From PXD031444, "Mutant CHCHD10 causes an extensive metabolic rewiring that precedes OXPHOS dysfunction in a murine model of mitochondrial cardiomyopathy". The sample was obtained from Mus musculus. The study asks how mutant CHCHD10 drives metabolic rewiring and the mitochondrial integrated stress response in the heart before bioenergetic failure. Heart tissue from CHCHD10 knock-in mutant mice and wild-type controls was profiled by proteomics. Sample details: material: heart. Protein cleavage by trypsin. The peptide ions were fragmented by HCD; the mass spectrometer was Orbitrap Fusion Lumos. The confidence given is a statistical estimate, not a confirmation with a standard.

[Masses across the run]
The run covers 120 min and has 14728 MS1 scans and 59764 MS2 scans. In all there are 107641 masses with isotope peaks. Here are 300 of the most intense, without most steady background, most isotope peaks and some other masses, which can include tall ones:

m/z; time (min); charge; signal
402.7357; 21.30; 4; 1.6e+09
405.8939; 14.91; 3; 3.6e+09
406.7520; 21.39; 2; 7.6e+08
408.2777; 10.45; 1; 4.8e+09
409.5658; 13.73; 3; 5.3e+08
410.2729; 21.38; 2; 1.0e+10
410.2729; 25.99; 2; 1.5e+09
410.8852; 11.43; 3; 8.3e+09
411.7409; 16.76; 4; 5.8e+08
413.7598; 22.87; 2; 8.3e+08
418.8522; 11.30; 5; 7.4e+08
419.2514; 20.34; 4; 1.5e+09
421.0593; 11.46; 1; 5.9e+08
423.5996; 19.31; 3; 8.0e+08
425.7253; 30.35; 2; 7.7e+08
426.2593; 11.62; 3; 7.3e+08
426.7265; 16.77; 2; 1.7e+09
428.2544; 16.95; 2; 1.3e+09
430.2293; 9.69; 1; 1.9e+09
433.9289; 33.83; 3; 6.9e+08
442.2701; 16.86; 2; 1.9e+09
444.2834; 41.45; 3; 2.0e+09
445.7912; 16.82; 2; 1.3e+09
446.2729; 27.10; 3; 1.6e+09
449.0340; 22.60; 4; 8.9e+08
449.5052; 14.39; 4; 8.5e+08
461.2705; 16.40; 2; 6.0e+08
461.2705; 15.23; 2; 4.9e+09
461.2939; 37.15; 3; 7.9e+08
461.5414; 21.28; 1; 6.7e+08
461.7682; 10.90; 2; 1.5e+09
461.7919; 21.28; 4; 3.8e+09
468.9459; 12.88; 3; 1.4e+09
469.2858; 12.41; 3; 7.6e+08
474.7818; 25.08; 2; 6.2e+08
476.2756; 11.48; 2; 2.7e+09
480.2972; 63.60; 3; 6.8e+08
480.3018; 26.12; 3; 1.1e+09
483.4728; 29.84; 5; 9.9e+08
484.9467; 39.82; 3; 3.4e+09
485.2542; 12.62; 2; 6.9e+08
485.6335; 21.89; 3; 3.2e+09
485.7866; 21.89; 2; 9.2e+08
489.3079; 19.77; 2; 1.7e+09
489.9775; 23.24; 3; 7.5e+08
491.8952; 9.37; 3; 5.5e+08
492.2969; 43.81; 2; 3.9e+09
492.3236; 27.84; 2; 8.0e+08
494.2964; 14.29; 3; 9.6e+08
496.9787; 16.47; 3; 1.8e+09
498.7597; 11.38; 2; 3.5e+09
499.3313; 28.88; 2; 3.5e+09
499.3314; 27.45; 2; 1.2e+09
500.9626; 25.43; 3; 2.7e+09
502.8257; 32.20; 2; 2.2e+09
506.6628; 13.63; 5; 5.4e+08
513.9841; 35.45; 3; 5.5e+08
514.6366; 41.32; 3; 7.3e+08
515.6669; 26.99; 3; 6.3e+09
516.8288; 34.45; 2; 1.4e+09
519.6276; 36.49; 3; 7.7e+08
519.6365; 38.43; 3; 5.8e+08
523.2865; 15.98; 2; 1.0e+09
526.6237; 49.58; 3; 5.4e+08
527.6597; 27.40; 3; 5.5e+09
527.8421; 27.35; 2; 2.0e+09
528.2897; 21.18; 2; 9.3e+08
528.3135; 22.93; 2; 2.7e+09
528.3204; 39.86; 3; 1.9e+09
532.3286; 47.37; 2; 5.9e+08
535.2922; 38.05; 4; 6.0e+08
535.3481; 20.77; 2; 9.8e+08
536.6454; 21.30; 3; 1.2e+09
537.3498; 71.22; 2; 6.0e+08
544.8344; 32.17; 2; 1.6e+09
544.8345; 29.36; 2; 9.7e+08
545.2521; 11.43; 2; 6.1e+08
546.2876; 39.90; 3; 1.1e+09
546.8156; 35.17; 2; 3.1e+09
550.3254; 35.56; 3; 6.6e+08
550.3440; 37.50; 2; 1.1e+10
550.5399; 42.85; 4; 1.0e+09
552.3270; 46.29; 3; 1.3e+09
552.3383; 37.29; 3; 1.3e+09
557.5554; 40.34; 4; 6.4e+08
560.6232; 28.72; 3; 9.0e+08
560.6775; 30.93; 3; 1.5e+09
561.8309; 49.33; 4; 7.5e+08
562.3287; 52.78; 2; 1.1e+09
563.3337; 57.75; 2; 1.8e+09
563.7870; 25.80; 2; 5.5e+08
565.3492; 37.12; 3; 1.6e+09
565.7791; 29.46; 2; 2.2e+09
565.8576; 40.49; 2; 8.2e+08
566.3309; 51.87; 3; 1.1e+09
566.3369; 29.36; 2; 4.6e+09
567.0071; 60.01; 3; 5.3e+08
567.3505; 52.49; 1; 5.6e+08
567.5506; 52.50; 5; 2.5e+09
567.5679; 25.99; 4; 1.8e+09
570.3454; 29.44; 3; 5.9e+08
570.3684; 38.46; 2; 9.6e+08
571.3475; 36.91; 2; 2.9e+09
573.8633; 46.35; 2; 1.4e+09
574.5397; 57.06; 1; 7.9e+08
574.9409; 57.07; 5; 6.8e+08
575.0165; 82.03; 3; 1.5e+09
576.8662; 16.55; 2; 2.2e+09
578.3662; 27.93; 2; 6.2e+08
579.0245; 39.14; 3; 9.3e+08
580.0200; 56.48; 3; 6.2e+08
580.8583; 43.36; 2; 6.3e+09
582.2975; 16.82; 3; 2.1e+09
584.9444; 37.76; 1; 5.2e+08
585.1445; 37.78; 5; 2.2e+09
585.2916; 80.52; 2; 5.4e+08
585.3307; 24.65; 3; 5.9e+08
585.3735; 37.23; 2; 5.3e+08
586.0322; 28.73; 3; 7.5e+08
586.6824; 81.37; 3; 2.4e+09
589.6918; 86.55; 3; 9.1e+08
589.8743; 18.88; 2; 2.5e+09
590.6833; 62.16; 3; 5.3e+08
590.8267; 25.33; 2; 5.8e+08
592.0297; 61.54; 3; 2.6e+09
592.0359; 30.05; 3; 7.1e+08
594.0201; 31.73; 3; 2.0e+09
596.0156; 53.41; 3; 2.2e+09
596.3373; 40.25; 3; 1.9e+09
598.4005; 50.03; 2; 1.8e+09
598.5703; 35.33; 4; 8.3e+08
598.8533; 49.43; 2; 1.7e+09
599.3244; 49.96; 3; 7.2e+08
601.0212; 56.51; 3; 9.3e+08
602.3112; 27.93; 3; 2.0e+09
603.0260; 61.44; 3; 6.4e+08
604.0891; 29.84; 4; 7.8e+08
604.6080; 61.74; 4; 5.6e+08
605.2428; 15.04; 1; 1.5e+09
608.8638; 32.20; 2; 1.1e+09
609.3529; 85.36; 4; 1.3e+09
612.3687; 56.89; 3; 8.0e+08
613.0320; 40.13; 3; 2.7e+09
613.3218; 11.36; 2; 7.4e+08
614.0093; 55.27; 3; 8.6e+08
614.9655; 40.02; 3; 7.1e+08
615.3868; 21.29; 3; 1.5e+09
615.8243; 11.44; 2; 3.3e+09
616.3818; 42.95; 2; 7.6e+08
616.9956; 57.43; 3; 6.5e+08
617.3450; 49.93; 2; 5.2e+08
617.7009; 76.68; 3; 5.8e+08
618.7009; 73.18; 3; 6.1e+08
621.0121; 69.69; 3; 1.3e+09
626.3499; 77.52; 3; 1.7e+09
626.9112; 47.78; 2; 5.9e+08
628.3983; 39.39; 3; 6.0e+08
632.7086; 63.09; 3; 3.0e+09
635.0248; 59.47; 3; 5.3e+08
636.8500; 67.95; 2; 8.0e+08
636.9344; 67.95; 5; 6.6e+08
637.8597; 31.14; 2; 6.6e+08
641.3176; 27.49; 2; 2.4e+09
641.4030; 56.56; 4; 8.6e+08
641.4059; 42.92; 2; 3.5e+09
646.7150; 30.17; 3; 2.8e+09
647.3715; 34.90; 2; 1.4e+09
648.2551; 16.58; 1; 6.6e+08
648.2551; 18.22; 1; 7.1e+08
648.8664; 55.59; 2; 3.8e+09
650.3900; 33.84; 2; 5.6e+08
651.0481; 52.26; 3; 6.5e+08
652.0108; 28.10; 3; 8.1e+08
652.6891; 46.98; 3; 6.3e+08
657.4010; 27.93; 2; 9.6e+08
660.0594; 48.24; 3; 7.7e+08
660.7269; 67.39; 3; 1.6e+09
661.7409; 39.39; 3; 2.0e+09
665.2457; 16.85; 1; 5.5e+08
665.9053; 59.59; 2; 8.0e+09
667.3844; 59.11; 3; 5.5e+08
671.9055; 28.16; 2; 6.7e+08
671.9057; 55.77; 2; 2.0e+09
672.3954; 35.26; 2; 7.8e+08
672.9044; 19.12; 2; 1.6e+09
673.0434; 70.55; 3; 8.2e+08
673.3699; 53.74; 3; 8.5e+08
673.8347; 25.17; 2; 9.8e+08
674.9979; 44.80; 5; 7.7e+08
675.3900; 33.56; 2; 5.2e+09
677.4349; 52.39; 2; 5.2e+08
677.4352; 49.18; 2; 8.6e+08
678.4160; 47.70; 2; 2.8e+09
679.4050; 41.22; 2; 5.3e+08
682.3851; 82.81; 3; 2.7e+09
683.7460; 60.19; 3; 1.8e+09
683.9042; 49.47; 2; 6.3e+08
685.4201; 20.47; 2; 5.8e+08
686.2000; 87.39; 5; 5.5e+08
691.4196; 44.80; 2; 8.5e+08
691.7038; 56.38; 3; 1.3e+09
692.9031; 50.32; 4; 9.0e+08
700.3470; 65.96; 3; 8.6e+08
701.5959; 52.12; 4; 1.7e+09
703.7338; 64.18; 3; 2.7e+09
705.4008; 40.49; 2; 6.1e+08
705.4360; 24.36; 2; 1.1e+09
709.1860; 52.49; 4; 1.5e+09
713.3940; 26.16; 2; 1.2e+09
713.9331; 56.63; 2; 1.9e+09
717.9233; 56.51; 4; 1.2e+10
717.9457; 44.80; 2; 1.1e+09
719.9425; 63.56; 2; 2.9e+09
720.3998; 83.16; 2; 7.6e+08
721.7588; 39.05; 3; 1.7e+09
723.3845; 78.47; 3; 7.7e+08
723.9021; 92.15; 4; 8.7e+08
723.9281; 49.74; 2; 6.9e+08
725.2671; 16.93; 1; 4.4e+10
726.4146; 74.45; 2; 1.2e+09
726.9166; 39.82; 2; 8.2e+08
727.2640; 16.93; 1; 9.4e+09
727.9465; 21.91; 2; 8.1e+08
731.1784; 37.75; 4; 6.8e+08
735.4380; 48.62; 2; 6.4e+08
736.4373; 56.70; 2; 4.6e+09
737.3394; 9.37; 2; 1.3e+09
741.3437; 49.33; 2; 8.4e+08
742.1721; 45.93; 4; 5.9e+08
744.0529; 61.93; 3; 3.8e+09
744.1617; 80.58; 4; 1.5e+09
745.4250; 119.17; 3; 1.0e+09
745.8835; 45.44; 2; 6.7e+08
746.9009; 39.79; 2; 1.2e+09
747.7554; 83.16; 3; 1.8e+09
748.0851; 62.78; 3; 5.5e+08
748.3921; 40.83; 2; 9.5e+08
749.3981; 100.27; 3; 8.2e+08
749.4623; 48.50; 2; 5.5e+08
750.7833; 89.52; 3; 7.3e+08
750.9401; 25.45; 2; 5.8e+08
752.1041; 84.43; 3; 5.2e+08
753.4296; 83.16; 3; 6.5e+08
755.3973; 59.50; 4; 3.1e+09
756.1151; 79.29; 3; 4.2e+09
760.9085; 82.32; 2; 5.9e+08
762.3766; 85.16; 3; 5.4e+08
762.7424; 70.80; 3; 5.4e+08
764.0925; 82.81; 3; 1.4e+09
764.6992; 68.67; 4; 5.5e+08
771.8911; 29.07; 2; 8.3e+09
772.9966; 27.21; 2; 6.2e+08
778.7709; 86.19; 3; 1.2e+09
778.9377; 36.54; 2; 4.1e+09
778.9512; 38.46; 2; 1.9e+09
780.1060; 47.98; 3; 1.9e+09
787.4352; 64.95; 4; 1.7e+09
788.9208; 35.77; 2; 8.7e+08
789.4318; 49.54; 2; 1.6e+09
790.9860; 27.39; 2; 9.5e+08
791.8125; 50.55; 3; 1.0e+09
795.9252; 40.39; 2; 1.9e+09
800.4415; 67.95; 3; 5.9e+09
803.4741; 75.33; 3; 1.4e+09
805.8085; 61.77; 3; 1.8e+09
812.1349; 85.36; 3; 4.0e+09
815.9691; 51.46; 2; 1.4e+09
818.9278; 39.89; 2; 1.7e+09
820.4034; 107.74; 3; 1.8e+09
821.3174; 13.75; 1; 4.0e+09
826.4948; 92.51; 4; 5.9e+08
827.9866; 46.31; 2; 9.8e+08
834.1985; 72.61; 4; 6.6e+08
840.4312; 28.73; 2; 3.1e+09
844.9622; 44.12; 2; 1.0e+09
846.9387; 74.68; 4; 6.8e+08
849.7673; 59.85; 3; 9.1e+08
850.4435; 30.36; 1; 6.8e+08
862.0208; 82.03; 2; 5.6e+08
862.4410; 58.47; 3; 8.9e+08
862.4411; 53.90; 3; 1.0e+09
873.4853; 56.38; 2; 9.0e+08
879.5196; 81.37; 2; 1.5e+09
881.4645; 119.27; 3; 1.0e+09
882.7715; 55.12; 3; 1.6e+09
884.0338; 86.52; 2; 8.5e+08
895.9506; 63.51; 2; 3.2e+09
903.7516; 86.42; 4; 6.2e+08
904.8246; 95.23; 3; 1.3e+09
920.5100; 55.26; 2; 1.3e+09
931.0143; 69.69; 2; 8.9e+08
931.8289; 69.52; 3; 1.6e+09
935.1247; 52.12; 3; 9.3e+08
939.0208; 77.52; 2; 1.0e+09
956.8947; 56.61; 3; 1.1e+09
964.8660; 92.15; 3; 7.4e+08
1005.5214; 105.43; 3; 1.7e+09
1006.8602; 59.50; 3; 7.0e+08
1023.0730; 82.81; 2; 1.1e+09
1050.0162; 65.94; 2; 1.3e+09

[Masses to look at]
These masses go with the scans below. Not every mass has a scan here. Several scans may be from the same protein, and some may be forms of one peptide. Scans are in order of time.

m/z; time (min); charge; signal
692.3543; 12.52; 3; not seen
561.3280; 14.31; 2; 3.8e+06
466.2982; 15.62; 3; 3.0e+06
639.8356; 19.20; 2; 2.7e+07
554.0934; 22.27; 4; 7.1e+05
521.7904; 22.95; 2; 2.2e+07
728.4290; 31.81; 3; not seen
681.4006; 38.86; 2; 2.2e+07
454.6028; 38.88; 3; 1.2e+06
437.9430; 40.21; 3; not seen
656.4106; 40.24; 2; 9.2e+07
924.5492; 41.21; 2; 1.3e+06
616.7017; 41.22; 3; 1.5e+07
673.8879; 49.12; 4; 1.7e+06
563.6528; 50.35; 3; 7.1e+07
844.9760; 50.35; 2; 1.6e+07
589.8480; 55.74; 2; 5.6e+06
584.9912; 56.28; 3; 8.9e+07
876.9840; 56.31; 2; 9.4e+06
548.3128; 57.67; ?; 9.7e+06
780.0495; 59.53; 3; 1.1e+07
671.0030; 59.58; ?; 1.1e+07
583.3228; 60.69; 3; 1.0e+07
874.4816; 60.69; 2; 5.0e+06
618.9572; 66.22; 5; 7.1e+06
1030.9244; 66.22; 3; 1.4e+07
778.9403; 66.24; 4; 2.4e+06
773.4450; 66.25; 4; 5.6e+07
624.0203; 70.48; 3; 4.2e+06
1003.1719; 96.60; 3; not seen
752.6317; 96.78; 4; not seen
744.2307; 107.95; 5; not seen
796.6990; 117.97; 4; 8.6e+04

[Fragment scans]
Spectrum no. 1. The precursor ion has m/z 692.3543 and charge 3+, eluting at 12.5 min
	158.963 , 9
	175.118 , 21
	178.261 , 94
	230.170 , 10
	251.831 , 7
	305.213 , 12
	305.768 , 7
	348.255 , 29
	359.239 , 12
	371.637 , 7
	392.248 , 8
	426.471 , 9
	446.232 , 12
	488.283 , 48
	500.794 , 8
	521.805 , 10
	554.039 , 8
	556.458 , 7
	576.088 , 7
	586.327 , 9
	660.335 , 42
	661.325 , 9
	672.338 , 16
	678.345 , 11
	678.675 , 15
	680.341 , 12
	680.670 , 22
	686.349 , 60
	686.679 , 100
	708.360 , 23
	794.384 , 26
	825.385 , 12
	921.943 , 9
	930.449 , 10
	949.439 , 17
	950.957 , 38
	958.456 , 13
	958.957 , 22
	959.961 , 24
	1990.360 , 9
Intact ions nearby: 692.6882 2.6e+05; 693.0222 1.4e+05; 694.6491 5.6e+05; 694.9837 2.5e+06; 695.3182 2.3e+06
Fragment ions: 175.118 -> y1; 359.239 -> y3; 488.283 -> y4; 660.335 -> y6; 392.248 -> b1; 521.805 -> b7^2; 586.327 -> b8^2; 708.360 -> b10^2; 794.384 -> b12^2; 950.957 -> b15^2; 686.349 -> precursor-H2O^3; 686.679 -> precursor-NH3^3; 305.213 -> whole tag
Top candidate: [TMTpro]-SPSPGRREEDGDELAR
Match confidence: fairly high, 90%
Protein: Oxygen-dependent coproporphyrinogen-III oxidase, mitochondrial (Cpox, P36552)

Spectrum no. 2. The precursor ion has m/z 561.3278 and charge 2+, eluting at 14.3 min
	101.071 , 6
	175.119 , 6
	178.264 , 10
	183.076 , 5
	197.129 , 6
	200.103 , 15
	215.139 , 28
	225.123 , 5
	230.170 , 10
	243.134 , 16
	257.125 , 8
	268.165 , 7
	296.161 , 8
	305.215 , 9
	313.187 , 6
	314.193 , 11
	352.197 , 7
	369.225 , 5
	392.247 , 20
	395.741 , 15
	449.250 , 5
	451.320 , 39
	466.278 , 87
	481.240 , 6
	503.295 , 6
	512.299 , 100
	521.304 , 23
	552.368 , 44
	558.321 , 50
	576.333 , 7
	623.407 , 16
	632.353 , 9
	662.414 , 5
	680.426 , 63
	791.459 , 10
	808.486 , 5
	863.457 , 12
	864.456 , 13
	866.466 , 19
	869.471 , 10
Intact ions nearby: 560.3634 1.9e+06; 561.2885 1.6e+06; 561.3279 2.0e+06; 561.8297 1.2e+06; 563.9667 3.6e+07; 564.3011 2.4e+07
Fragment ions: 451.320 -> y1; 552.368 -> y2; 623.407 -> y3; 680.426 -> y4; 808.486 -> y5; 243.134 -> b2; 662.414 -> y4-H2O; 791.459 -> y5-NH3; 395.741 -> y5-H2O^2; 225.123 -> b2-H2O; 296.161 -> b3-H2O; 481.240 -> b5-H2O; 215.139 -> a2; 257.125 -> int(AQG); 313.187 -> int(LAQ); 101.071 -> Q immonium; 305.215 -> whole tag
Top candidate: ELAQGATK[TMTpro]
Match confidence: high, 99%
Protein: Laminin subunit alpha-2 (Lama2, Q60675)

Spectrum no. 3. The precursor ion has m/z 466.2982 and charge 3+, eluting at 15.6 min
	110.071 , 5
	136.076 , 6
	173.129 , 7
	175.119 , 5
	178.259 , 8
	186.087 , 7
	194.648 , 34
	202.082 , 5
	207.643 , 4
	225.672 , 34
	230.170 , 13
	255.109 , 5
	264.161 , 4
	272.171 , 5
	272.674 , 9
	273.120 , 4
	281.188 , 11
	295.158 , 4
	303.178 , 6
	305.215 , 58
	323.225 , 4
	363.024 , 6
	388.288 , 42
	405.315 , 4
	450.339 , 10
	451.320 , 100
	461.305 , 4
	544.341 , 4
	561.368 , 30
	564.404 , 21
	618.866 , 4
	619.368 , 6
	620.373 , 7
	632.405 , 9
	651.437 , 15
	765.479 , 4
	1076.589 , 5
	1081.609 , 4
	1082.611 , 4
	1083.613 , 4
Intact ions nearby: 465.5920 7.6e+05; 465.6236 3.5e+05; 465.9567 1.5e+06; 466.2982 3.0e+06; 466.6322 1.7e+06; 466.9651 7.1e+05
Fragment ions: 451.320 -> y1; 564.404 -> y2; 651.437 -> y3; 765.479 -> y4; 561.368 -> b2; 281.188 -> b2^2; 632.405 -> b3; 544.341 -> b2-NH3; 272.674 -> b2-NH3^2; 405.315 -> a1; 255.109 -> int(ANS-H2O); 273.120 -> int(ANS); 305.215 -> whole tag
Top candidate: K[TMTpro]QANSIK[TMTpro]
Match confidence: low, 60%
Competing matches: [TMTpro]-KQANSIK[TMTpro] (very low, 20%); something unlisted (very low, 20%)
The doubt is over which residue is modified.
Protein: Laminin subunit alpha-2 (Lama2, Q60675), if the peptide is right

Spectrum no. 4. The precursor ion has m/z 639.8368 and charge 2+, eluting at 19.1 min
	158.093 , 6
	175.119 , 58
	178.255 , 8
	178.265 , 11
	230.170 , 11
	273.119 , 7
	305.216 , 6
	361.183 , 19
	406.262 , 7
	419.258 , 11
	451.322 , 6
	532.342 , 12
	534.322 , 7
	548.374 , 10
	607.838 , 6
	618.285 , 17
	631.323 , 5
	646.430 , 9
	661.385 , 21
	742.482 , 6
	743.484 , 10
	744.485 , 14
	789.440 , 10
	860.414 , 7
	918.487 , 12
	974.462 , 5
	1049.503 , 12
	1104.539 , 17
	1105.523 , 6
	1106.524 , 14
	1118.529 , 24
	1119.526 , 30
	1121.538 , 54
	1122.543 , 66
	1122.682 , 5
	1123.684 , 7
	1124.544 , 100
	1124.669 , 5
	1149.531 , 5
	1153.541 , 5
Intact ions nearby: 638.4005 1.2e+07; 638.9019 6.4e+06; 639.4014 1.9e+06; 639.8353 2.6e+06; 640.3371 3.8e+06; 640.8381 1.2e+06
Fragment ions: 175.119 -> y1; 361.183 -> y3; 618.285 -> y5; 860.414 -> y7; 419.258 -> b1; 532.342 -> b2; 661.385 -> b3; 789.440 -> b4; 918.487 -> b5; 158.093 -> y1-NH3; 273.119 -> y2-NH3; 631.323 -> precursor-NH3^2; 305.216 -> whole tag
Top candidate: [TMTpro]-NLEQEADR
Match confidence: high, 99%
Protein: Laminin subunit alpha-2 (Lama2, Q60675)

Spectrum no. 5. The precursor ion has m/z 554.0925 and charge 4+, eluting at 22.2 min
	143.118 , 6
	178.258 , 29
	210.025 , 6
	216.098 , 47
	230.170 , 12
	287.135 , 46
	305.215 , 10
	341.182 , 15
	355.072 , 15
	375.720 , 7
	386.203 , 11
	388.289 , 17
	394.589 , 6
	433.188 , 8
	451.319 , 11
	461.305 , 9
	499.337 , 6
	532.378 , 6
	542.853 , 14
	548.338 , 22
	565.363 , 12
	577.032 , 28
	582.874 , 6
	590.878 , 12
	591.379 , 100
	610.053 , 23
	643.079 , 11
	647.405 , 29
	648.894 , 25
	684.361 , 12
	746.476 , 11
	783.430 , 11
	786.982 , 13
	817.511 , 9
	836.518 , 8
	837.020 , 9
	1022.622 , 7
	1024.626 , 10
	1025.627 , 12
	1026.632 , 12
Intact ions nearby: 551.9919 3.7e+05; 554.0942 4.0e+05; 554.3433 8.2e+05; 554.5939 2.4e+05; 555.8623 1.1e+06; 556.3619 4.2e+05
Fragment ions: 451.319 -> y1; 565.363 -> y2; 499.337 -> y3^2; 542.853 -> y4^2; 591.379 -> y5^2; 394.589 -> y5^3; 648.894 -> y6^2; 577.032 -> y7^3; 610.053 -> y8^3; 643.079 -> y9^3; 216.098 -> b2; 287.135 -> b3; 386.203 -> b4; 548.338 -> y2-NH3; 532.378 -> int(VK[TMTpro]); 647.405 -> int(VK[TMTpro]D); 746.476 -> int(VVK[TMTpro]D); 305.215 -> whole tag
Top candidate: TNAVVK[TMTpro]DPSK[TMTpro]NK[TMTpro]
Match confidence: high, 99%
Protein: Laminin subunit alpha-2 (Lama2, Q60675)

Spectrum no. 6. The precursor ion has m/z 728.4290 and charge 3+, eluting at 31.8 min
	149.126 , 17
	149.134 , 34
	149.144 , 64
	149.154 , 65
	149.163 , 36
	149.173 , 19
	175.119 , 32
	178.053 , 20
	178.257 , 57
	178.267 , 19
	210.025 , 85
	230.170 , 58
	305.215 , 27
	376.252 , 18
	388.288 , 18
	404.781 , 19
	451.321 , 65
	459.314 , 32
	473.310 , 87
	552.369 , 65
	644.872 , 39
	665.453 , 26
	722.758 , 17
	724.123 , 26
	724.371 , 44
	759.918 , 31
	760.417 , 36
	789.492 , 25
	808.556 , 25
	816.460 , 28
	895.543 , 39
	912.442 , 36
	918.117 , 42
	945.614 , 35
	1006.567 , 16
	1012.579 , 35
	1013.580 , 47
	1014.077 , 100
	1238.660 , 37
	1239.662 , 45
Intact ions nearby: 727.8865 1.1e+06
Fragment ions: 451.321 -> y1; 552.369 -> y2; 665.453 -> y3; 895.543 -> y5; 1238.660 -> y8; 376.252 -> b1; 808.556 -> b2; 404.781 -> b2^2; 945.614 -> b3; 473.310 -> b3^2; 644.872 -> b6^2; 759.918 -> b8^2; 816.460 -> b9^2; 722.758 -> precursor-NH3^3; 305.215 -> whole tag; 760.417 -> b8^2 isotope; 1239.662 -> y8 isotope
Top candidate: [TMTpro]-AK[TMTpro]HPMDTEITK[TMTpro]
Match confidence: high, 99%
Protein: AP-2 complex subunit alpha-2 (Ap2a2, P17427)

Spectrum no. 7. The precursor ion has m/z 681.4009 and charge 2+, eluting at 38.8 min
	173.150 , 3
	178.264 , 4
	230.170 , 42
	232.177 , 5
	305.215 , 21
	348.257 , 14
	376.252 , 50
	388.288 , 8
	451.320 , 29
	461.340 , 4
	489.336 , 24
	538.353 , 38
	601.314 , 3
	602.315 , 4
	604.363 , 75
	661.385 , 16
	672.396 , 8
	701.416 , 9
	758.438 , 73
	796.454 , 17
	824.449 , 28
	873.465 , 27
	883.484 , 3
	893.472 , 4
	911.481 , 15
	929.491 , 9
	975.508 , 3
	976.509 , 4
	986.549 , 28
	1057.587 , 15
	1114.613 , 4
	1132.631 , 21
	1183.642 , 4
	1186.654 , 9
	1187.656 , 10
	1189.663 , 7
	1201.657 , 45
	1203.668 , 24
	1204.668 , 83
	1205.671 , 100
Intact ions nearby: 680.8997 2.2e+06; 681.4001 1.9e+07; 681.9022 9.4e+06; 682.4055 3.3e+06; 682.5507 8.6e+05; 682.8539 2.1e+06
Fragment ions: 451.320 -> y1; 538.353 -> y2; 701.416 -> y3; 758.438 -> y4; 873.465 -> y5; 986.549 -> y6; 376.252 -> b1; 489.336 -> b2; 604.363 -> b3; 661.385 -> b4; 824.449 -> b5; 911.481 -> b6; 893.472 -> b6-H2O; 348.257 -> a1; 461.340 -> a2; 796.454 -> a5; 883.484 -> a6; 672.396 -> precursor-H2O^2; 305.215 -> whole tag
Top candidate: [TMTpro]-ALDGYSK[TMTpro]
Match confidence: high, 99%
Protein: AP-2 complex subunit alpha-2 (Ap2a2, P17427) (or a close relative)

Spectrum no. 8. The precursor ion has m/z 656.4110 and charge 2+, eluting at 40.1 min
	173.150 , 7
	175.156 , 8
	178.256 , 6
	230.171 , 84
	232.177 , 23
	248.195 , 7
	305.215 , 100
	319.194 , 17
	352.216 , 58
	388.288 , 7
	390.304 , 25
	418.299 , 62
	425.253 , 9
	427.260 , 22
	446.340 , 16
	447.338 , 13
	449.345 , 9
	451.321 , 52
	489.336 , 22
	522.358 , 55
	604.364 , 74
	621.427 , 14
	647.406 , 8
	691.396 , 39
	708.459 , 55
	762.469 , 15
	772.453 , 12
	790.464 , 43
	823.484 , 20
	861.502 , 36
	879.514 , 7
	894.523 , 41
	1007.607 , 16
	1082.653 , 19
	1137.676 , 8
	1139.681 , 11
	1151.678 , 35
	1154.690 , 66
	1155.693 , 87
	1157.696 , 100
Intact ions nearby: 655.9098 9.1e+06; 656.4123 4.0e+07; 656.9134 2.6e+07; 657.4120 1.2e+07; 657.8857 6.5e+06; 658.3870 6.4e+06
Fragment ions: 451.321 -> y1; 522.358 -> y2; 621.427 -> y3; 708.459 -> y4; 823.484 -> y5; 894.523 -> y6; 418.299 -> b1; 489.336 -> b2; 604.364 -> b3; 691.396 -> b4; 790.464 -> b5; 861.502 -> b6; 772.453 -> b5-H2O; 390.304 -> a1; 762.469 -> a5; 647.406 -> precursor-H2O^2; 305.215 -> whole tag
Top candidate: [TMTpro]-LADSVAK[TMTpro]
Match confidence: medium, 75%
Competing matches: [TMTpro]-IADSVAK[TMTpro] (very low, 20%)
The sequence fits with Ile and with Leu.
Protein: Laminin subunit alpha-2 (Lama2, Q60675) (or a close relative)

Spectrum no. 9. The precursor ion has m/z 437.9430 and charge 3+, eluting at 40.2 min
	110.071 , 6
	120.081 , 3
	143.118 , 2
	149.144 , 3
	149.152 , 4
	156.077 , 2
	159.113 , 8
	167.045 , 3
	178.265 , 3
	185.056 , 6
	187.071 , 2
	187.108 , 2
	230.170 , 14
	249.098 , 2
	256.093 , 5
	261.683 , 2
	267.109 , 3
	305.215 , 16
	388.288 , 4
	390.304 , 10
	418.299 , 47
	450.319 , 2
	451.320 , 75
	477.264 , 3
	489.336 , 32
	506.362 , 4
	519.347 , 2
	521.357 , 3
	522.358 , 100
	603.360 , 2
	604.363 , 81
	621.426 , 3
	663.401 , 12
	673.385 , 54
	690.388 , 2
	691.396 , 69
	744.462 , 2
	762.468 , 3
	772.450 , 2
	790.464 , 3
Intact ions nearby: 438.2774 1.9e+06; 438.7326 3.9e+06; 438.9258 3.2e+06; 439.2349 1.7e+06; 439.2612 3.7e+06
Fragment ions: 451.320 -> y1; 522.358 -> y2; 261.683 -> y2^2; 621.426 -> y3; 418.299 -> b1; 489.336 -> b2; 604.363 -> b3; 691.396 -> b4; 790.464 -> b5; 673.385 -> b4-H2O; 772.450 -> b5-H2O; 390.304 -> a1; 663.401 -> a4; 762.468 -> a5; 159.113 -> int(SV-CO); 187.071 -> int(AD); 187.108 -> int(SV); 305.215 -> whole tag
Top candidate: [TMTpro]-LADSVAK[TMTpro]
Match confidence: medium, 75%
Competing matches: [TMTpro]-IADSVAK[TMTpro] (very low, 20%)
The sequence fits with Ile and with Leu.
Protein: Laminin subunit alpha-2 (Lama2, Q60675) (or a close relative)

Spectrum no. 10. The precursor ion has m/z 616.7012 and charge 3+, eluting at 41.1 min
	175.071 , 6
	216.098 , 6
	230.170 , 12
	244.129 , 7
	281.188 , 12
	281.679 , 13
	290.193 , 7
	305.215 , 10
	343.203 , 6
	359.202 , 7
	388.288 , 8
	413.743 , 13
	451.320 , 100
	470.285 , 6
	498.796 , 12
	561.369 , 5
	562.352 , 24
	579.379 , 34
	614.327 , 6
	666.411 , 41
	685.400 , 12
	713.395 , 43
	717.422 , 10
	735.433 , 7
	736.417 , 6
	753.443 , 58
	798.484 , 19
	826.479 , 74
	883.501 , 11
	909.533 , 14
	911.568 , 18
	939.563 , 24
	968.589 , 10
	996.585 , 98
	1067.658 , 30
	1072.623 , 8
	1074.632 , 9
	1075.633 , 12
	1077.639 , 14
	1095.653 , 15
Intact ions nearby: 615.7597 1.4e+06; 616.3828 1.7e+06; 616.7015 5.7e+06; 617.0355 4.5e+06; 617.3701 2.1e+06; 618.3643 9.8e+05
Fragment ions: 451.320 -> y1; 579.379 -> y2; 290.193 -> y2^2; 666.411 -> y3; 753.443 -> y4; 909.533 -> y6; 359.202 -> b3; 614.327 -> b6; 713.395 -> b7; 826.479 -> b8; 413.743 -> b8^2; 939.563 -> b9; 470.285 -> b9^2; 996.585 -> b10; 498.796 -> b10^2; 1095.653 -> b11; 561.369 -> y2-H2O; 562.352 -> y2-NH3; 281.679 -> y2-NH3^2; 735.433 -> y4-H2O; 736.417 -> y4-NH3; 1077.639 -> b11-H2O; 685.400 -> a7; 798.484 -> a8; 911.568 -> a9; 968.589 -> a10; 1067.658 -> a11; 175.071 -> int(SS); 216.098 -> int(SQ); 244.129 -> int(GVS); 305.215 -> whole tag
Top candidate: TTRPTGVLLGVSSQK[TMTpro]
Match confidence: high, 99%
Protein: Laminin subunit alpha-2 (Lama2, Q60675)

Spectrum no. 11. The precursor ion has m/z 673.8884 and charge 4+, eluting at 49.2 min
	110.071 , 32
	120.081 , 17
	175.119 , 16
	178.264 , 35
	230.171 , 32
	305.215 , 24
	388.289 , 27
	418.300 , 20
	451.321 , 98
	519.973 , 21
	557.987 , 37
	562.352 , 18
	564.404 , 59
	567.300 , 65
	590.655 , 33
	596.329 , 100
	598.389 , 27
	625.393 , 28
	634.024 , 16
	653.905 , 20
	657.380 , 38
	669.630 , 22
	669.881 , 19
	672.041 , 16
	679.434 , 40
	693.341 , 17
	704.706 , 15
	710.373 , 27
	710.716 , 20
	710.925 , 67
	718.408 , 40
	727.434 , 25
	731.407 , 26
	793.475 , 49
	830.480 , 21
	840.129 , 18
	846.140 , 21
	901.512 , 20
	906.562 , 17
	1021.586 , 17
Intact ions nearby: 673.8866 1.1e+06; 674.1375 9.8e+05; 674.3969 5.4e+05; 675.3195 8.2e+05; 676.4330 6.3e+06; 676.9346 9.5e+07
Fragment ions: 451.321 -> y1; 564.404 -> y2; 679.434 -> y3; 793.475 -> y4; 906.562 -> y5; 1021.586 -> y6; 418.300 -> b1; 718.408 -> b4; 625.393 -> b6^2; 653.905 -> b7^2; 710.925 -> b8^2; 519.973 -> b9^3; 557.987 -> b10^3; 596.329 -> b11^3; 634.024 -> b12^3; 672.041 -> b13^3; 669.630 -> precursor-NH3^4; 110.071 -> H immonium; 305.215 -> whole tag; 669.881 -> precursor-NH3^4 isotope
Top candidate: [TMTpro]-LANDVK[TMTpro]GNHNDLNDLK[TMTpro]
Match confidence: high, 99%
Protein: Laminin subunit alpha-2 (Lama2, Q60675)

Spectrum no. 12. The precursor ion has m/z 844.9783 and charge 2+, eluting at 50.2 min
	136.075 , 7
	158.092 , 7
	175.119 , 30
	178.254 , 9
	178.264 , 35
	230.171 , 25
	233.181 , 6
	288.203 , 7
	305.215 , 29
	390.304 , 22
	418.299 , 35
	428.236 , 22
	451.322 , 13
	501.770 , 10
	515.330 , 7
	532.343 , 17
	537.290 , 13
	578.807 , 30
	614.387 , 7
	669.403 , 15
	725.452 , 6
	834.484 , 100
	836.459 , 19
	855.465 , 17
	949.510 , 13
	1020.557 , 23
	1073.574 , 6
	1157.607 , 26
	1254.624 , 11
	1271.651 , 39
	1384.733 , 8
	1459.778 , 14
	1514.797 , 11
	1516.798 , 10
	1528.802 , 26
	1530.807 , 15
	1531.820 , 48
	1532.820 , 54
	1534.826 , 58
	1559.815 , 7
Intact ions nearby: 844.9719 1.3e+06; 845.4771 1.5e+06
Fragment ions: 175.119 -> y1; 288.203 -> y2; 515.330 -> y4; 834.484 -> y7; 949.510 -> y8; 1020.557 -> y9; 1157.607 -> y10; 1271.651 -> y11; 418.299 -> b1; 532.343 -> b2; 669.403 -> b3; 855.465 -> b5; 501.770 -> b6^2; 1073.574 -> b7; 537.290 -> b7^2; 158.092 -> y1-NH3; 1254.624 -> y11-NH3; 578.807 -> b8-H2O^2; 1384.733 -> b10-NH3; 390.304 -> a1; 836.459 -> precursor-NH3^2; 305.215 -> whole tag
Top candidate: [TMTpro]-INHADFATVQLR
Match confidence: high, 99%
Protein: Laminin subunit alpha-2 (Lama2, Q60675)

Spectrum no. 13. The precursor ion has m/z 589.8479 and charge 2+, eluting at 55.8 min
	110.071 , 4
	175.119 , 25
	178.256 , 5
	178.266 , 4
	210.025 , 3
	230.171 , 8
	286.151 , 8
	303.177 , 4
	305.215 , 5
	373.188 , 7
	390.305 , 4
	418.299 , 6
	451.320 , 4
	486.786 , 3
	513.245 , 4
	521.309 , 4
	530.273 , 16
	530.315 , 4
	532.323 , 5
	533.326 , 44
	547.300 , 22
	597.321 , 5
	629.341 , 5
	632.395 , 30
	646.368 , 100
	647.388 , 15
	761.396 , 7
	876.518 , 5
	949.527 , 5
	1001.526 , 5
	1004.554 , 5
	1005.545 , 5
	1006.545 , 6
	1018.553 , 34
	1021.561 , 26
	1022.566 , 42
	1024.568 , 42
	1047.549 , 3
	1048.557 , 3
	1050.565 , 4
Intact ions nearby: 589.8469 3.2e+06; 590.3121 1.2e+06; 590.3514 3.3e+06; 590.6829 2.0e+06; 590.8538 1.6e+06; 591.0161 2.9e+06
Fragment ions: 175.119 -> y1; 303.177 -> y2; 547.300 -> y4; 646.368 -> y5; 761.396 -> y6; 418.299 -> b1; 533.326 -> b2; 632.395 -> b3; 876.518 -> b5; 286.151 -> y2-NH3; 530.273 -> y4-NH3; 629.341 -> y5-NH3; 390.305 -> a1; 373.188 -> int(PFQ); 305.215 -> whole tag
Top candidate: [TMTpro]-LDVPFQR
Match confidence: high, 99%
Protein: Lysophospholipase D GDPD1 (Gdpd1, Q9CRY7)

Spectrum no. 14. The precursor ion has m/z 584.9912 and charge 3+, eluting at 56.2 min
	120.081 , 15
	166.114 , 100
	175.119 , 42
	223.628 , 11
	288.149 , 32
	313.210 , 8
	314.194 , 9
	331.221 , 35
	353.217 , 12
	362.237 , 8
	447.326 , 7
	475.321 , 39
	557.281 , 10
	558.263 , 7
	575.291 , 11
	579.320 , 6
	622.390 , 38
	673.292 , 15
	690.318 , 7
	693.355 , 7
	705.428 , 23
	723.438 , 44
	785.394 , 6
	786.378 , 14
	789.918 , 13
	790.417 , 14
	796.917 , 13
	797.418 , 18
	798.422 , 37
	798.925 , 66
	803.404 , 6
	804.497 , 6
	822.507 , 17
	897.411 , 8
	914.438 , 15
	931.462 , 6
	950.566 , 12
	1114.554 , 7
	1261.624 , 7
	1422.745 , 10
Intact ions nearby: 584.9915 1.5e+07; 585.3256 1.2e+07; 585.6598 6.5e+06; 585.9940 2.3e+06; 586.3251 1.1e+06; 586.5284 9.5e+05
Fragment ions: 175.119 -> y1; 331.221 -> y2; 166.114 -> y2^2; 223.628 -> y3^2; 575.291 -> y4; 288.149 -> y4^2; 690.318 -> y5; 803.404 -> y6; 931.462 -> y7; 362.237 -> b1; 475.321 -> b2; 622.390 -> b3; 723.438 -> b4; 822.507 -> b5; 950.566 -> b6; 1422.745 -> b10; 313.210 -> y2-H2O; 314.194 -> y2-NH3; 557.281 -> y4-H2O; 558.263 -> y4-NH3; 673.292 -> y5-NH3; 785.394 -> y6-H2O; 786.378 -> y6-NH3; 914.438 -> y7-NH3; 1114.554 -> y9-NH3; 1261.624 -> y10-NH3; 705.428 -> b4-H2O; 804.497 -> b5-H2O; 447.326 -> a2; 579.320 -> precursor-NH3^3; 120.081 -> F immonium
Top candidate: [TMTpro]-GIFTVQIDEDRR
Match confidence: high, 99%
Protein: Laminin subunit alpha-2 (Lama2, Q60675)

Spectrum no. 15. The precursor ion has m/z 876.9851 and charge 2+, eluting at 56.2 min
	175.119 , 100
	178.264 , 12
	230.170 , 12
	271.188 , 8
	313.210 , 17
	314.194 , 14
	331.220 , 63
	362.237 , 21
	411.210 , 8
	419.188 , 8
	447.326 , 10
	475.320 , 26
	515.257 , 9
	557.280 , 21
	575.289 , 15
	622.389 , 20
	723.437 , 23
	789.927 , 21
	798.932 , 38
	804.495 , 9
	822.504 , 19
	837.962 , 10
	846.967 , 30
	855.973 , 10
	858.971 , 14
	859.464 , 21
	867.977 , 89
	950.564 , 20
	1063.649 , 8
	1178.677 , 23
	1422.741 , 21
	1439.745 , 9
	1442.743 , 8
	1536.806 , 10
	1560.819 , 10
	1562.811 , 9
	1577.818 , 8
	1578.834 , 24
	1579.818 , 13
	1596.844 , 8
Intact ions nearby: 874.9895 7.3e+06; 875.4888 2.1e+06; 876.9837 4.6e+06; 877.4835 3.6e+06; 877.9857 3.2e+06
The same neutral mass as scan 14, at another charge and at about the same time. Recurring here: that scan's b3, b4, b5, b6, b10, y1, y2 and y4.
Fragment ions: 175.119 -> y1; 331.220 -> y2; 575.289 -> y4; 362.237 -> b1; 475.320 -> b2; 622.389 -> b3; 723.437 -> b4; 822.504 -> b5; 950.564 -> b6; 1063.649 -> b7; 1178.677 -> b8; 1422.741 -> b10; 1578.834 -> b11; 789.927 -> b11^2; 313.210 -> y2-H2O; 314.194 -> y2-NH3; 557.280 -> y4-H2O; 804.495 -> b5-H2O; 447.326 -> a2; 867.977 -> precursor-H2O^2
Top candidate: [TMTpro]-GIFTVQIDEDRR
Match confidence: high, 99%
Protein: Laminin subunit alpha-2 (Lama2, Q60675)

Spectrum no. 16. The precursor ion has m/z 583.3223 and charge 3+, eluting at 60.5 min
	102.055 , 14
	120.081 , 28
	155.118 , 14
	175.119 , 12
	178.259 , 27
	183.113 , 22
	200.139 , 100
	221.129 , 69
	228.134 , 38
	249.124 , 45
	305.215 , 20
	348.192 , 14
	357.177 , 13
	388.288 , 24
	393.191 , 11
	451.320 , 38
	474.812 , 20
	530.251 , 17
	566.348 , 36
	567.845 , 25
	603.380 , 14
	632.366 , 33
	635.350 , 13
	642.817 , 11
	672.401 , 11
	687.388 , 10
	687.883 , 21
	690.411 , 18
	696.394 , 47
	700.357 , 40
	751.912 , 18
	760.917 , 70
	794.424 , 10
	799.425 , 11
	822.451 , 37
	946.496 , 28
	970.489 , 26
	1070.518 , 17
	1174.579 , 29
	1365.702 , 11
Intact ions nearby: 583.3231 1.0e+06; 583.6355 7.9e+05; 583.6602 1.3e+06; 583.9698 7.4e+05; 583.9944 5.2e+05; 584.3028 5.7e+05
Fragment ions: 451.320 -> y1; 566.348 -> y2; 474.812 -> y5^2; 567.845 -> y7^2; 632.366 -> y8^2; 696.394 -> y9^2; 760.917 -> y10^2; 228.134 -> b2; 357.177 -> b3; 687.388 -> y9-H2O^2; 687.883 -> y9-NH3^2; 751.912 -> y10-H2O^2; 200.139 -> a2; 102.055 -> E immonium; 305.215 -> whole tag
Top candidate: NLEQEADRLIDK[TMTpro]
Match confidence: high, 99%
Protein: Laminin subunit alpha-2 (Lama2, Q60675)

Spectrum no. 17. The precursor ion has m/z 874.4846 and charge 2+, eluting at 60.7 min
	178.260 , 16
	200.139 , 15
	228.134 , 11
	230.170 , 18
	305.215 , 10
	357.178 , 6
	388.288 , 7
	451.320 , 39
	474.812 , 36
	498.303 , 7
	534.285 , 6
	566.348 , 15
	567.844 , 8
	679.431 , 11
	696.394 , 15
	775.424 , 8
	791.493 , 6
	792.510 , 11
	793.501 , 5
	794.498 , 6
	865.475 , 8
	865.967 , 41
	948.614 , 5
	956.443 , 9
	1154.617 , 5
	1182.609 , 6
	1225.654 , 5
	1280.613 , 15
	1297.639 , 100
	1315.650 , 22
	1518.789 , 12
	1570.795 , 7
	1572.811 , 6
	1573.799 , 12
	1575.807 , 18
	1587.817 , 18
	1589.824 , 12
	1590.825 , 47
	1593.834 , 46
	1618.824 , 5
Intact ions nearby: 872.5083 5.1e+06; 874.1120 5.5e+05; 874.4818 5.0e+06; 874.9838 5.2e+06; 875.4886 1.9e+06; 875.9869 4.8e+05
Same neutral mass as scan 16, in a different charge state and at about the same time. Shared peaks include scan 16's b2, b3, y1, y2, y7^2 and y9^2.
Fragment ions: 451.320 -> y1; 566.348 -> y2; 679.431 -> y3; 792.510 -> y4; 948.614 -> y5; 567.844 -> y7^2; 696.394 -> y9^2; 228.134 -> b2; 357.178 -> b3; 956.443 -> b8; 1182.609 -> b10; 1297.639 -> b11; 1280.613 -> b11-NH3; 200.139 -> a2; 1154.617 -> a10; 865.475 -> precursor-H2O^2; 865.967 -> precursor-NH3^2; 498.303 -> int(DRLI); 305.215 -> whole tag
Top candidate: NLEQEADRLIDK[TMTpro]
Match confidence: high, 99%
Protein: Laminin subunit alpha-2 (Lama2, Q60675)

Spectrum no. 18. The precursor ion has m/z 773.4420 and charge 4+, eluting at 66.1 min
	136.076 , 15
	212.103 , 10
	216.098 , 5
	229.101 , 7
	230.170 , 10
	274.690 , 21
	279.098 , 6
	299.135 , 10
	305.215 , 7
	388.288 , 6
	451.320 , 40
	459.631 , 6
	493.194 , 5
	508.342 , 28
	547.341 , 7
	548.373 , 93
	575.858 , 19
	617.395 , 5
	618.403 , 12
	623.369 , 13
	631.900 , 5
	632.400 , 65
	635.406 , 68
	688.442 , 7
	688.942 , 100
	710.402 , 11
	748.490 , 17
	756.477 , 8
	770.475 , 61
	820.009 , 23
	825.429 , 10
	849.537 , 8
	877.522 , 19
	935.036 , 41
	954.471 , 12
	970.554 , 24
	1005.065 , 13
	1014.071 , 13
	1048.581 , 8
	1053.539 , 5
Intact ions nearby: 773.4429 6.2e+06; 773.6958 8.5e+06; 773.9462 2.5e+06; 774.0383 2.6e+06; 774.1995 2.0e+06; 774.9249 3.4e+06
Fragment ions: 451.320 -> y1; 548.373 -> y2; 274.690 -> y2^2; 635.406 -> y3; 748.490 -> y4; 849.537 -> y5; 575.858 -> b5^2; 632.400 -> b6^2; 688.942 -> b7^2; 770.475 -> b8^2; 820.009 -> b9^2; 877.522 -> b10^2; 935.036 -> b11^2; 970.554 -> b12^2; 1014.071 -> b13^2; 617.395 -> y3-H2O; 1005.065 -> b13-H2O^2; 1048.581 -> b14-H2O^2; 216.098 -> int(SQ); 493.194 -> int(YVDD); 136.076 -> Y immonium; 305.215 -> whole tag
Top candidate: [TMTpro]-VK[TMTpro]QEGILYVDDASSQTISPK[TMTpro]
Match confidence: high, 99%
Protein: Laminin subunit alpha-2 (Lama2, Q60675)

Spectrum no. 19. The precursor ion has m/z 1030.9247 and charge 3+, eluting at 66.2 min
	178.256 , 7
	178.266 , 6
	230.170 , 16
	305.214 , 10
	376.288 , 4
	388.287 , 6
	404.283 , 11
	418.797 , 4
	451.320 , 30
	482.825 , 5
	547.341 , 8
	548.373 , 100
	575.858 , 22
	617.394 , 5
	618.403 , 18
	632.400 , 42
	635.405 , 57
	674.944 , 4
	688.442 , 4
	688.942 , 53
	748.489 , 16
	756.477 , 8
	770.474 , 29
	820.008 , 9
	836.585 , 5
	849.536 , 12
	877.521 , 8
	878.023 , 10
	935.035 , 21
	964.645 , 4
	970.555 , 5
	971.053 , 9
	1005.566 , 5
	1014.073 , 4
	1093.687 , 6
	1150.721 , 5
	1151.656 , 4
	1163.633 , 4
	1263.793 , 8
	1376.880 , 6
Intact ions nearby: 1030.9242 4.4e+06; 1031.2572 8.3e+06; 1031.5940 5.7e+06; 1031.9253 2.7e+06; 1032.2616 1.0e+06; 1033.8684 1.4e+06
The same neutral mass as scan 18, in a different charge state and at about the same time. Recurring here: scan 18's b11^2, b12^2, b13^2, y1, y2, y3, y4 and y5.
Fragment ions: 451.320 -> y1; 548.373 -> y2; 635.405 -> y3; 748.489 -> y4; 849.536 -> y5; 1151.656 -> y8; 404.283 -> b1; 836.585 -> b2; 418.797 -> b2^2; 964.645 -> b3; 482.825 -> b3^2; 1093.687 -> b4; 547.341 -> b4^2; 575.858 -> b5^2; 1263.793 -> b6; 632.400 -> b6^2; 1376.880 -> b7; 688.942 -> b7^2; 770.474 -> b8^2; 820.008 -> b9^2; 877.521 -> b10^2; 935.035 -> b11^2; 970.555 -> b12^2; 1014.073 -> b13^2; 617.394 -> y3-H2O; 1163.633 -> b16-NH3^2; 376.288 -> a1; 305.214 -> whole tag; 878.023 -> b10^2 isotope; 971.053 -> b12^2 isotope
Top candidate: [TMTpro]-VK[TMTpro]QEGILYVDDASSQTISPK[TMTpro]
Match confidence: high, 99%
Protein: Laminin subunit alpha-2 (Lama2, Q60675)

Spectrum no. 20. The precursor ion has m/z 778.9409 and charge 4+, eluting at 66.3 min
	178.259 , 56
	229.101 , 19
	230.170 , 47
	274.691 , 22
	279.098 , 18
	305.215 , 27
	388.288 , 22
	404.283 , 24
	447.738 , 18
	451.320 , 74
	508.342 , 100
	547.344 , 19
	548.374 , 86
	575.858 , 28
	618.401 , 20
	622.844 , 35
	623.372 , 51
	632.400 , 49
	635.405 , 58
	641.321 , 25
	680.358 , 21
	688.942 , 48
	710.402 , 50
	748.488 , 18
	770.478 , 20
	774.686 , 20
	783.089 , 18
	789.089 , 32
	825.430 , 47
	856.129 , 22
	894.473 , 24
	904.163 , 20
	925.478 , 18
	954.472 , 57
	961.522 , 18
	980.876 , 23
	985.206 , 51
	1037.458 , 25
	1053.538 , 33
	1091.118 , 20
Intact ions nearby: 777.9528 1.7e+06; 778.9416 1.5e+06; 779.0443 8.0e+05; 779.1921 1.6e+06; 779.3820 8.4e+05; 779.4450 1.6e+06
Compared with scan 19, the neutral mass is about 21.98 Da heavier. The peaks in common include that scan's b5^2, b6^2, b7^2, b8^2, y1, y2, y3 and y4.
Fragment ions: 451.320 -> y1; 548.374 -> y2; 274.691 -> y2^2; 635.405 -> y3; 748.488 -> y4; 680.358 -> y10^2; 925.478 -> y14^2; 404.283 -> b1; 547.344 -> b4^2; 575.858 -> b5^2; 632.400 -> b6^2; 688.942 -> b7^2; 770.478 -> b8^2; 774.686 -> precursor-NH3^4; 305.215 -> whole tag
Top candidate: [TMTpro]-VK[TMTpro]QEGILYVDDASSQTISPK[TMTpro] plus a sodium ion in place of a proton (+21.982 Da), site not determined
Match confidence: fairly high, 90%
Protein: Laminin subunit alpha-2 (Lama2, Q60675)

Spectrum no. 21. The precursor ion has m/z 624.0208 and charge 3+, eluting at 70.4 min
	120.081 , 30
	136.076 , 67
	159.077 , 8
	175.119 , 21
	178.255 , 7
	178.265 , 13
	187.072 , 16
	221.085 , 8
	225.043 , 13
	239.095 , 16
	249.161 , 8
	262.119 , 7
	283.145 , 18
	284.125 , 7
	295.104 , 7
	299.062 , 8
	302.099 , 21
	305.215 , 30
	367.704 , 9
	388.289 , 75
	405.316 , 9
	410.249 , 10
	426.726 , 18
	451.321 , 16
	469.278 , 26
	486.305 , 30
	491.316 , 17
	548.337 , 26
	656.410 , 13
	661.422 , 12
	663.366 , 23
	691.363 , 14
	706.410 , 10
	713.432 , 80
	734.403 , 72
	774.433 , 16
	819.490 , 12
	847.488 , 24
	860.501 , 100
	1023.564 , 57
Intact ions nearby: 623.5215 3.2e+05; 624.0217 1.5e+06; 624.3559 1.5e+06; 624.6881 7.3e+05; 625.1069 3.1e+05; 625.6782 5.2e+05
Fragment ions: 175.119 -> y1; 486.305 -> y4; 656.410 -> y6; 713.432 -> y7; 860.501 -> y8; 1023.564 -> y9; 187.072 -> b2; 302.099 -> b3; 734.403 -> b4; 367.704 -> b4^2; 847.488 -> b5; 469.278 -> y4-NH3; 159.077 -> a2; 706.410 -> a4; 819.490 -> a5; 262.119 -> int(FGG); 548.337 -> int(DK[TMTpro]); 661.422 -> int(DK[TMTpro]I); 663.366 -> int(DDK[TMTpro]); 120.081 -> F immonium; 136.076 -> Y immonium; 305.215 -> whole tag
Top candidate: ADDK[TMTpro]IYFGGLPTLR
Match confidence: high, 99%
Protein: Laminin subunit alpha-2 (Lama2, Q60675)

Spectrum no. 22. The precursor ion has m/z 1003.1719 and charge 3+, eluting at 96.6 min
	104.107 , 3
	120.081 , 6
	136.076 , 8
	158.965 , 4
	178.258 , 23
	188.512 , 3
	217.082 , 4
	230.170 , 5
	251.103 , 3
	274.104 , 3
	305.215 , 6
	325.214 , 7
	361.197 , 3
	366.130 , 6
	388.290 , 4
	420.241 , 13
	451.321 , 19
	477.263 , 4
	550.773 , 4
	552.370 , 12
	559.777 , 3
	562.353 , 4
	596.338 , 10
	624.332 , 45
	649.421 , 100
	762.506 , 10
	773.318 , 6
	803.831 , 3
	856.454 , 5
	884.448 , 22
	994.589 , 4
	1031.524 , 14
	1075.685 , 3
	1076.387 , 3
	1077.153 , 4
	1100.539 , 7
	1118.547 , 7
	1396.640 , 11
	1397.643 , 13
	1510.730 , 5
Fragment ions: 451.321 -> y1; 552.370 -> y2; 649.421 -> y3; 325.214 -> y3^2; 762.506 -> y4; 994.589 -> y6; 420.241 -> b1; 477.263 -> b2; 624.332 -> b3; 884.448 -> b5; 1031.524 -> b6; 1118.547 -> b7; 1396.640 -> b9; 1100.539 -> b7-H2O; 596.338 -> a3; 856.454 -> a5; 217.082 -> int(DT); 251.103 -> int(SY); 274.104 -> int(GDT); 366.130 -> int(SYD); 773.318 -> int(PYFSYD); 120.081 -> F immonium; 136.076 -> Y immonium; 305.215 -> whole tag; 1397.643 -> b9 isotope
Top candidate: [TMTpro]-N[Deamidated]GFPYFSYDLGSGDTSTMIPTK[TMTpro]
Match confidence: high, 99%
Protein: Laminin subunit alpha-2 (Lama2, Q60675)

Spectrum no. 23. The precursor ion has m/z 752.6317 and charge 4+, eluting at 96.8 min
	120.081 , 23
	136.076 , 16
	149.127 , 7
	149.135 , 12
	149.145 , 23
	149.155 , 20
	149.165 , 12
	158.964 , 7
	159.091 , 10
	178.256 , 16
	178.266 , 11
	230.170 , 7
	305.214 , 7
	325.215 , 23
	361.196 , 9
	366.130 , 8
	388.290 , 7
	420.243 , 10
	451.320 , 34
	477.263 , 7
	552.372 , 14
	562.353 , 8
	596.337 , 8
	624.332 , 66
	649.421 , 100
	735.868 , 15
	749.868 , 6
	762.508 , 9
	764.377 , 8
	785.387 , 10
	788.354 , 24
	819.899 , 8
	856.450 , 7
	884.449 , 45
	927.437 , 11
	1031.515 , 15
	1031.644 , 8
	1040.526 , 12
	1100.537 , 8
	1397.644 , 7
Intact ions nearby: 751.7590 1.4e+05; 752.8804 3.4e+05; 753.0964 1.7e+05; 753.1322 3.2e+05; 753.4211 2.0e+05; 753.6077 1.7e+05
The same neutral mass as scan 22, at another charge and at about the same time. The peaks in common include that scan's b3, b5, b6, y1, y2, y3, y3^2 and y4.
Fragment ions: 451.320 -> y1; 552.372 -> y2; 649.421 -> y3; 325.215 -> y3^2; 762.508 -> y4; 420.243 -> b1; 477.263 -> b2; 624.332 -> b3; 884.449 -> b5; 1031.515 -> b6; 1100.537 -> b7-H2O; 596.337 -> a3; 856.450 -> a5; 366.130 -> int(SYD); 120.081 -> F immonium; 136.076 -> Y immonium; 305.214 -> whole tag
Top candidate: [TMTpro]-N[Deamidated]GFPYFSYDLGSGDTSTMIPTK[TMTpro]
Match confidence: fairly high, 90%
Protein: Laminin subunit alpha-2 (Lama2, Q60675)

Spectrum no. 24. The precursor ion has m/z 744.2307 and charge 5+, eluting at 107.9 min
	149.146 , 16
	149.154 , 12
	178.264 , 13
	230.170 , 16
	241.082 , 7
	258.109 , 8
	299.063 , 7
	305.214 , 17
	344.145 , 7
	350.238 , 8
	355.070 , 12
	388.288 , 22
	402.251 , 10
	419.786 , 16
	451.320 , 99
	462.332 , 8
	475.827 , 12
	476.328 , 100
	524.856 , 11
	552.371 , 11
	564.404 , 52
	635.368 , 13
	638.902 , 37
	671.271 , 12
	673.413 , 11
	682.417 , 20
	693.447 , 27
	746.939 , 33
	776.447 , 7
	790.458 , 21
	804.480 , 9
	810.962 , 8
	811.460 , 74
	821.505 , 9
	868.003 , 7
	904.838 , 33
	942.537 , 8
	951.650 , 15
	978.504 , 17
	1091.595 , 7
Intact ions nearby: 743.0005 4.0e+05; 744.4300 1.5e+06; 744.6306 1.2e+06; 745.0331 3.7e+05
Fragment ions: 451.320 -> y1; 564.404 -> y2; 693.447 -> y3; 821.505 -> y4; 419.786 -> b2^2; 951.650 -> b3; 476.328 -> b3^2; 524.856 -> b4^2; 638.902 -> b6^2; 682.417 -> b7^2; 746.939 -> b8^2; 811.460 -> b9^2; 868.003 -> b10^2; 790.458 -> b13^3; 904.838 -> b16^3; 942.537 -> b17^3; 804.480 -> y4-NH3; 402.251 -> y4-H2O^2; 673.413 -> b7-H2O^2; 258.109 -> int(QE); 344.145 -> int(IDD); 635.368 -> int(SDK[TMTpro]); 671.271 -> int(PPMSEE); 776.447 -> int(DK[TMTpro]ID); 305.214 -> whole tag
Top candidate: [TMTpro]-TK[TMTpro]LPPMSEELSDK[TMTpro]IDDLAQEIK[TMTpro]
Match confidence: high, 99%
Protein: Laminin subunit alpha-2 (Lama2, Q60675)

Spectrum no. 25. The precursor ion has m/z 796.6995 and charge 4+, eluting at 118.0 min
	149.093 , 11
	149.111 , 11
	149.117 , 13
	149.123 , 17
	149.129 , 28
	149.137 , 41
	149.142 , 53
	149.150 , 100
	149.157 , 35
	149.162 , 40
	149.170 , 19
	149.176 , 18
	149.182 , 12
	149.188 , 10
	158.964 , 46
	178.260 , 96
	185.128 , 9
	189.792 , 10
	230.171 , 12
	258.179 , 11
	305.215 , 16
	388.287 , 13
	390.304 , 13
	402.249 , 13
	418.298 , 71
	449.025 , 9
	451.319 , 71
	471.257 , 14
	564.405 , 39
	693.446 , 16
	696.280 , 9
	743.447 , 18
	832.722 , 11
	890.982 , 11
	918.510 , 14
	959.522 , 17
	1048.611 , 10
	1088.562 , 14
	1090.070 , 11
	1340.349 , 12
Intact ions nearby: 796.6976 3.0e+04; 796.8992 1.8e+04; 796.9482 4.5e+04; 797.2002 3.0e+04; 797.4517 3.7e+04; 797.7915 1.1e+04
Relative to scan 24, this peptide measures about 533.35 Da lighter. Shared peaks include scan 24's y1, y2 and y3. Shifted by that mass: that scan's b3 to 418.298 (b1 here).
Fragment ions: 451.319 -> y1; 564.405 -> y2; 693.446 -> y3; 1048.611 -> y13^2; 418.298 -> b1; 743.447 -> b4; 959.522 -> b6; 1088.562 -> b7; 918.510 -> b11^2; 1090.070 -> b14^2; 402.249 -> y4-H2O^2; 390.304 -> a1; 305.215 -> whole tag
Top candidate: [TMTpro]-LPPMSEELSDK[TMTpro]IDDLAQEIK[TMTpro]
Match confidence: fairly high, 90%
Protein: Laminin subunit alpha-2 (Lama2, Q60675)

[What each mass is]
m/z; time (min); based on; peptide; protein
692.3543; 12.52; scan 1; [TMTpro]-SPSPGRREEDGDELAR; Cpox
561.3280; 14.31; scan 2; ELAQGATK[TMTpro]; Lama2
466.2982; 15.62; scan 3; K[TMTpro]QANSIK[TMTpro] (uncertain); Lama2, if the peptide is right
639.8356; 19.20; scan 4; [TMTpro]-NLEQEADR; Lama2
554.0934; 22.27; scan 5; TNAVVK[TMTpro]DPSK[TMTpro]NK[TMTpro]; Lama2
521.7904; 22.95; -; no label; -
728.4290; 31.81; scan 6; [TMTpro]-AK[TMTpro]HPMDTEITK[TMTpro]; Ap2a2
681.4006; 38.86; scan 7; [TMTpro]-ALDGYSK[TMTpro]; Ap2a2 (or a close relative)
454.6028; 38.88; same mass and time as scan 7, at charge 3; [TMTpro]-ALDGYSK[TMTpro]; Ap2a2 (or a close relative)
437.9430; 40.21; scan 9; [TMTpro]-LADSVAK[TMTpro] (I or L uncertain); Lama2 (or a close relative)
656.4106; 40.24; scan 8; [TMTpro]-LADSVAK[TMTpro] (I or L uncertain); Lama2 (or a close relative)
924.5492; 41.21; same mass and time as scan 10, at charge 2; TTRPTGVLLGVSSQK[TMTpro]; Lama2
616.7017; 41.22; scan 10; TTRPTGVLLGVSSQK[TMTpro]; Lama2
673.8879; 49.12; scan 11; [TMTpro]-LANDVK[TMTpro]GNHNDLNDLK[TMTpro]; Lama2
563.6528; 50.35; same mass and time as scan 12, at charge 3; [TMTpro]-INHADFATVQLR; Lama2
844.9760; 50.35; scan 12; [TMTpro]-INHADFATVQLR; Lama2
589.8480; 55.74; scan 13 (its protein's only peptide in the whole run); [TMTpro]-LDVPFQR; Gdpd1 (rests on one peptide)
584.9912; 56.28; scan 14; [TMTpro]-GIFTVQIDEDRR; Lama2
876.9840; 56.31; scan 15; [TMTpro]-GIFTVQIDEDRR; Lama2
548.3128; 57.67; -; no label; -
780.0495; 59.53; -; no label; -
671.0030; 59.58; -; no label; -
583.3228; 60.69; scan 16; NLEQEADRLIDK[TMTpro]; Lama2
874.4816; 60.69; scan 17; NLEQEADRLIDK[TMTpro]; Lama2
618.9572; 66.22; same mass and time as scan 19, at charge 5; [TMTpro]-VK[TMTpro]QEGILYVDDASSQTISPK[TMTpro]; Lama2
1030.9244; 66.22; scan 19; [TMTpro]-VK[TMTpro]QEGILYVDDASSQTISPK[TMTpro]; Lama2
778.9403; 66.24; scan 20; [TMTpro]-VK[TMTpro]QEGILYVDDASSQTISPK[TMTpro] plus a sodium ion in place of a proton (+21.982 Da), site not determined; Lama2
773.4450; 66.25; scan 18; [TMTpro]-VK[TMTpro]QEGILYVDDASSQTISPK[TMTpro]; Lama2
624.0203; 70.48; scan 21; ADDK[TMTpro]IYFGGLPTLR; Lama2
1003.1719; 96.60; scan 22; [TMTpro]-N[Deamidated]GFPYFSYDLGSGDTSTMIPTK[TMTpro]; Lama2
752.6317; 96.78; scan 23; [TMTpro]-N[Deamidated]GFPYFSYDLGSGDTSTMIPTK[TMTpro]; Lama2
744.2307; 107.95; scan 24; [TMTpro]-TK[TMTpro]LPPMSEELSDK[TMTpro]IDDLAQEIK[TMTpro]; Lama2
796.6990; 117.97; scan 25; [TMTpro]-LPPMSEELSDK[TMTpro]IDDLAQEIK[TMTpro]; Lama2

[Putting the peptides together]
- Scans 2, 4, 5, 8, 9, 10, 11, 12, 14, 15, 16, 17, 18, 19, 20, 21, 22, 23, 24 and 25: 14 peptides of Laminin subunit alpha-2 (Lama2, Q60675). These scans cover residues 1857-1878, 1943-1950, 1980-1995, 2068-2086, 2097-2108, 2460-2473, 2629-2640, 2804-2837, 2851-2870 and 2966-2980 of its 3118 residues. 1 of the peptides could also come from a close relative. Scan 3 may belong here too.
- Scans 6 and 7: 2 peptides of AP-2 complex subunit alpha-2 (Ap2a2, P17427). These scans cover residues 49-55 and 856-866 of its 938 residues. 1 of the peptides could also come from a close relative.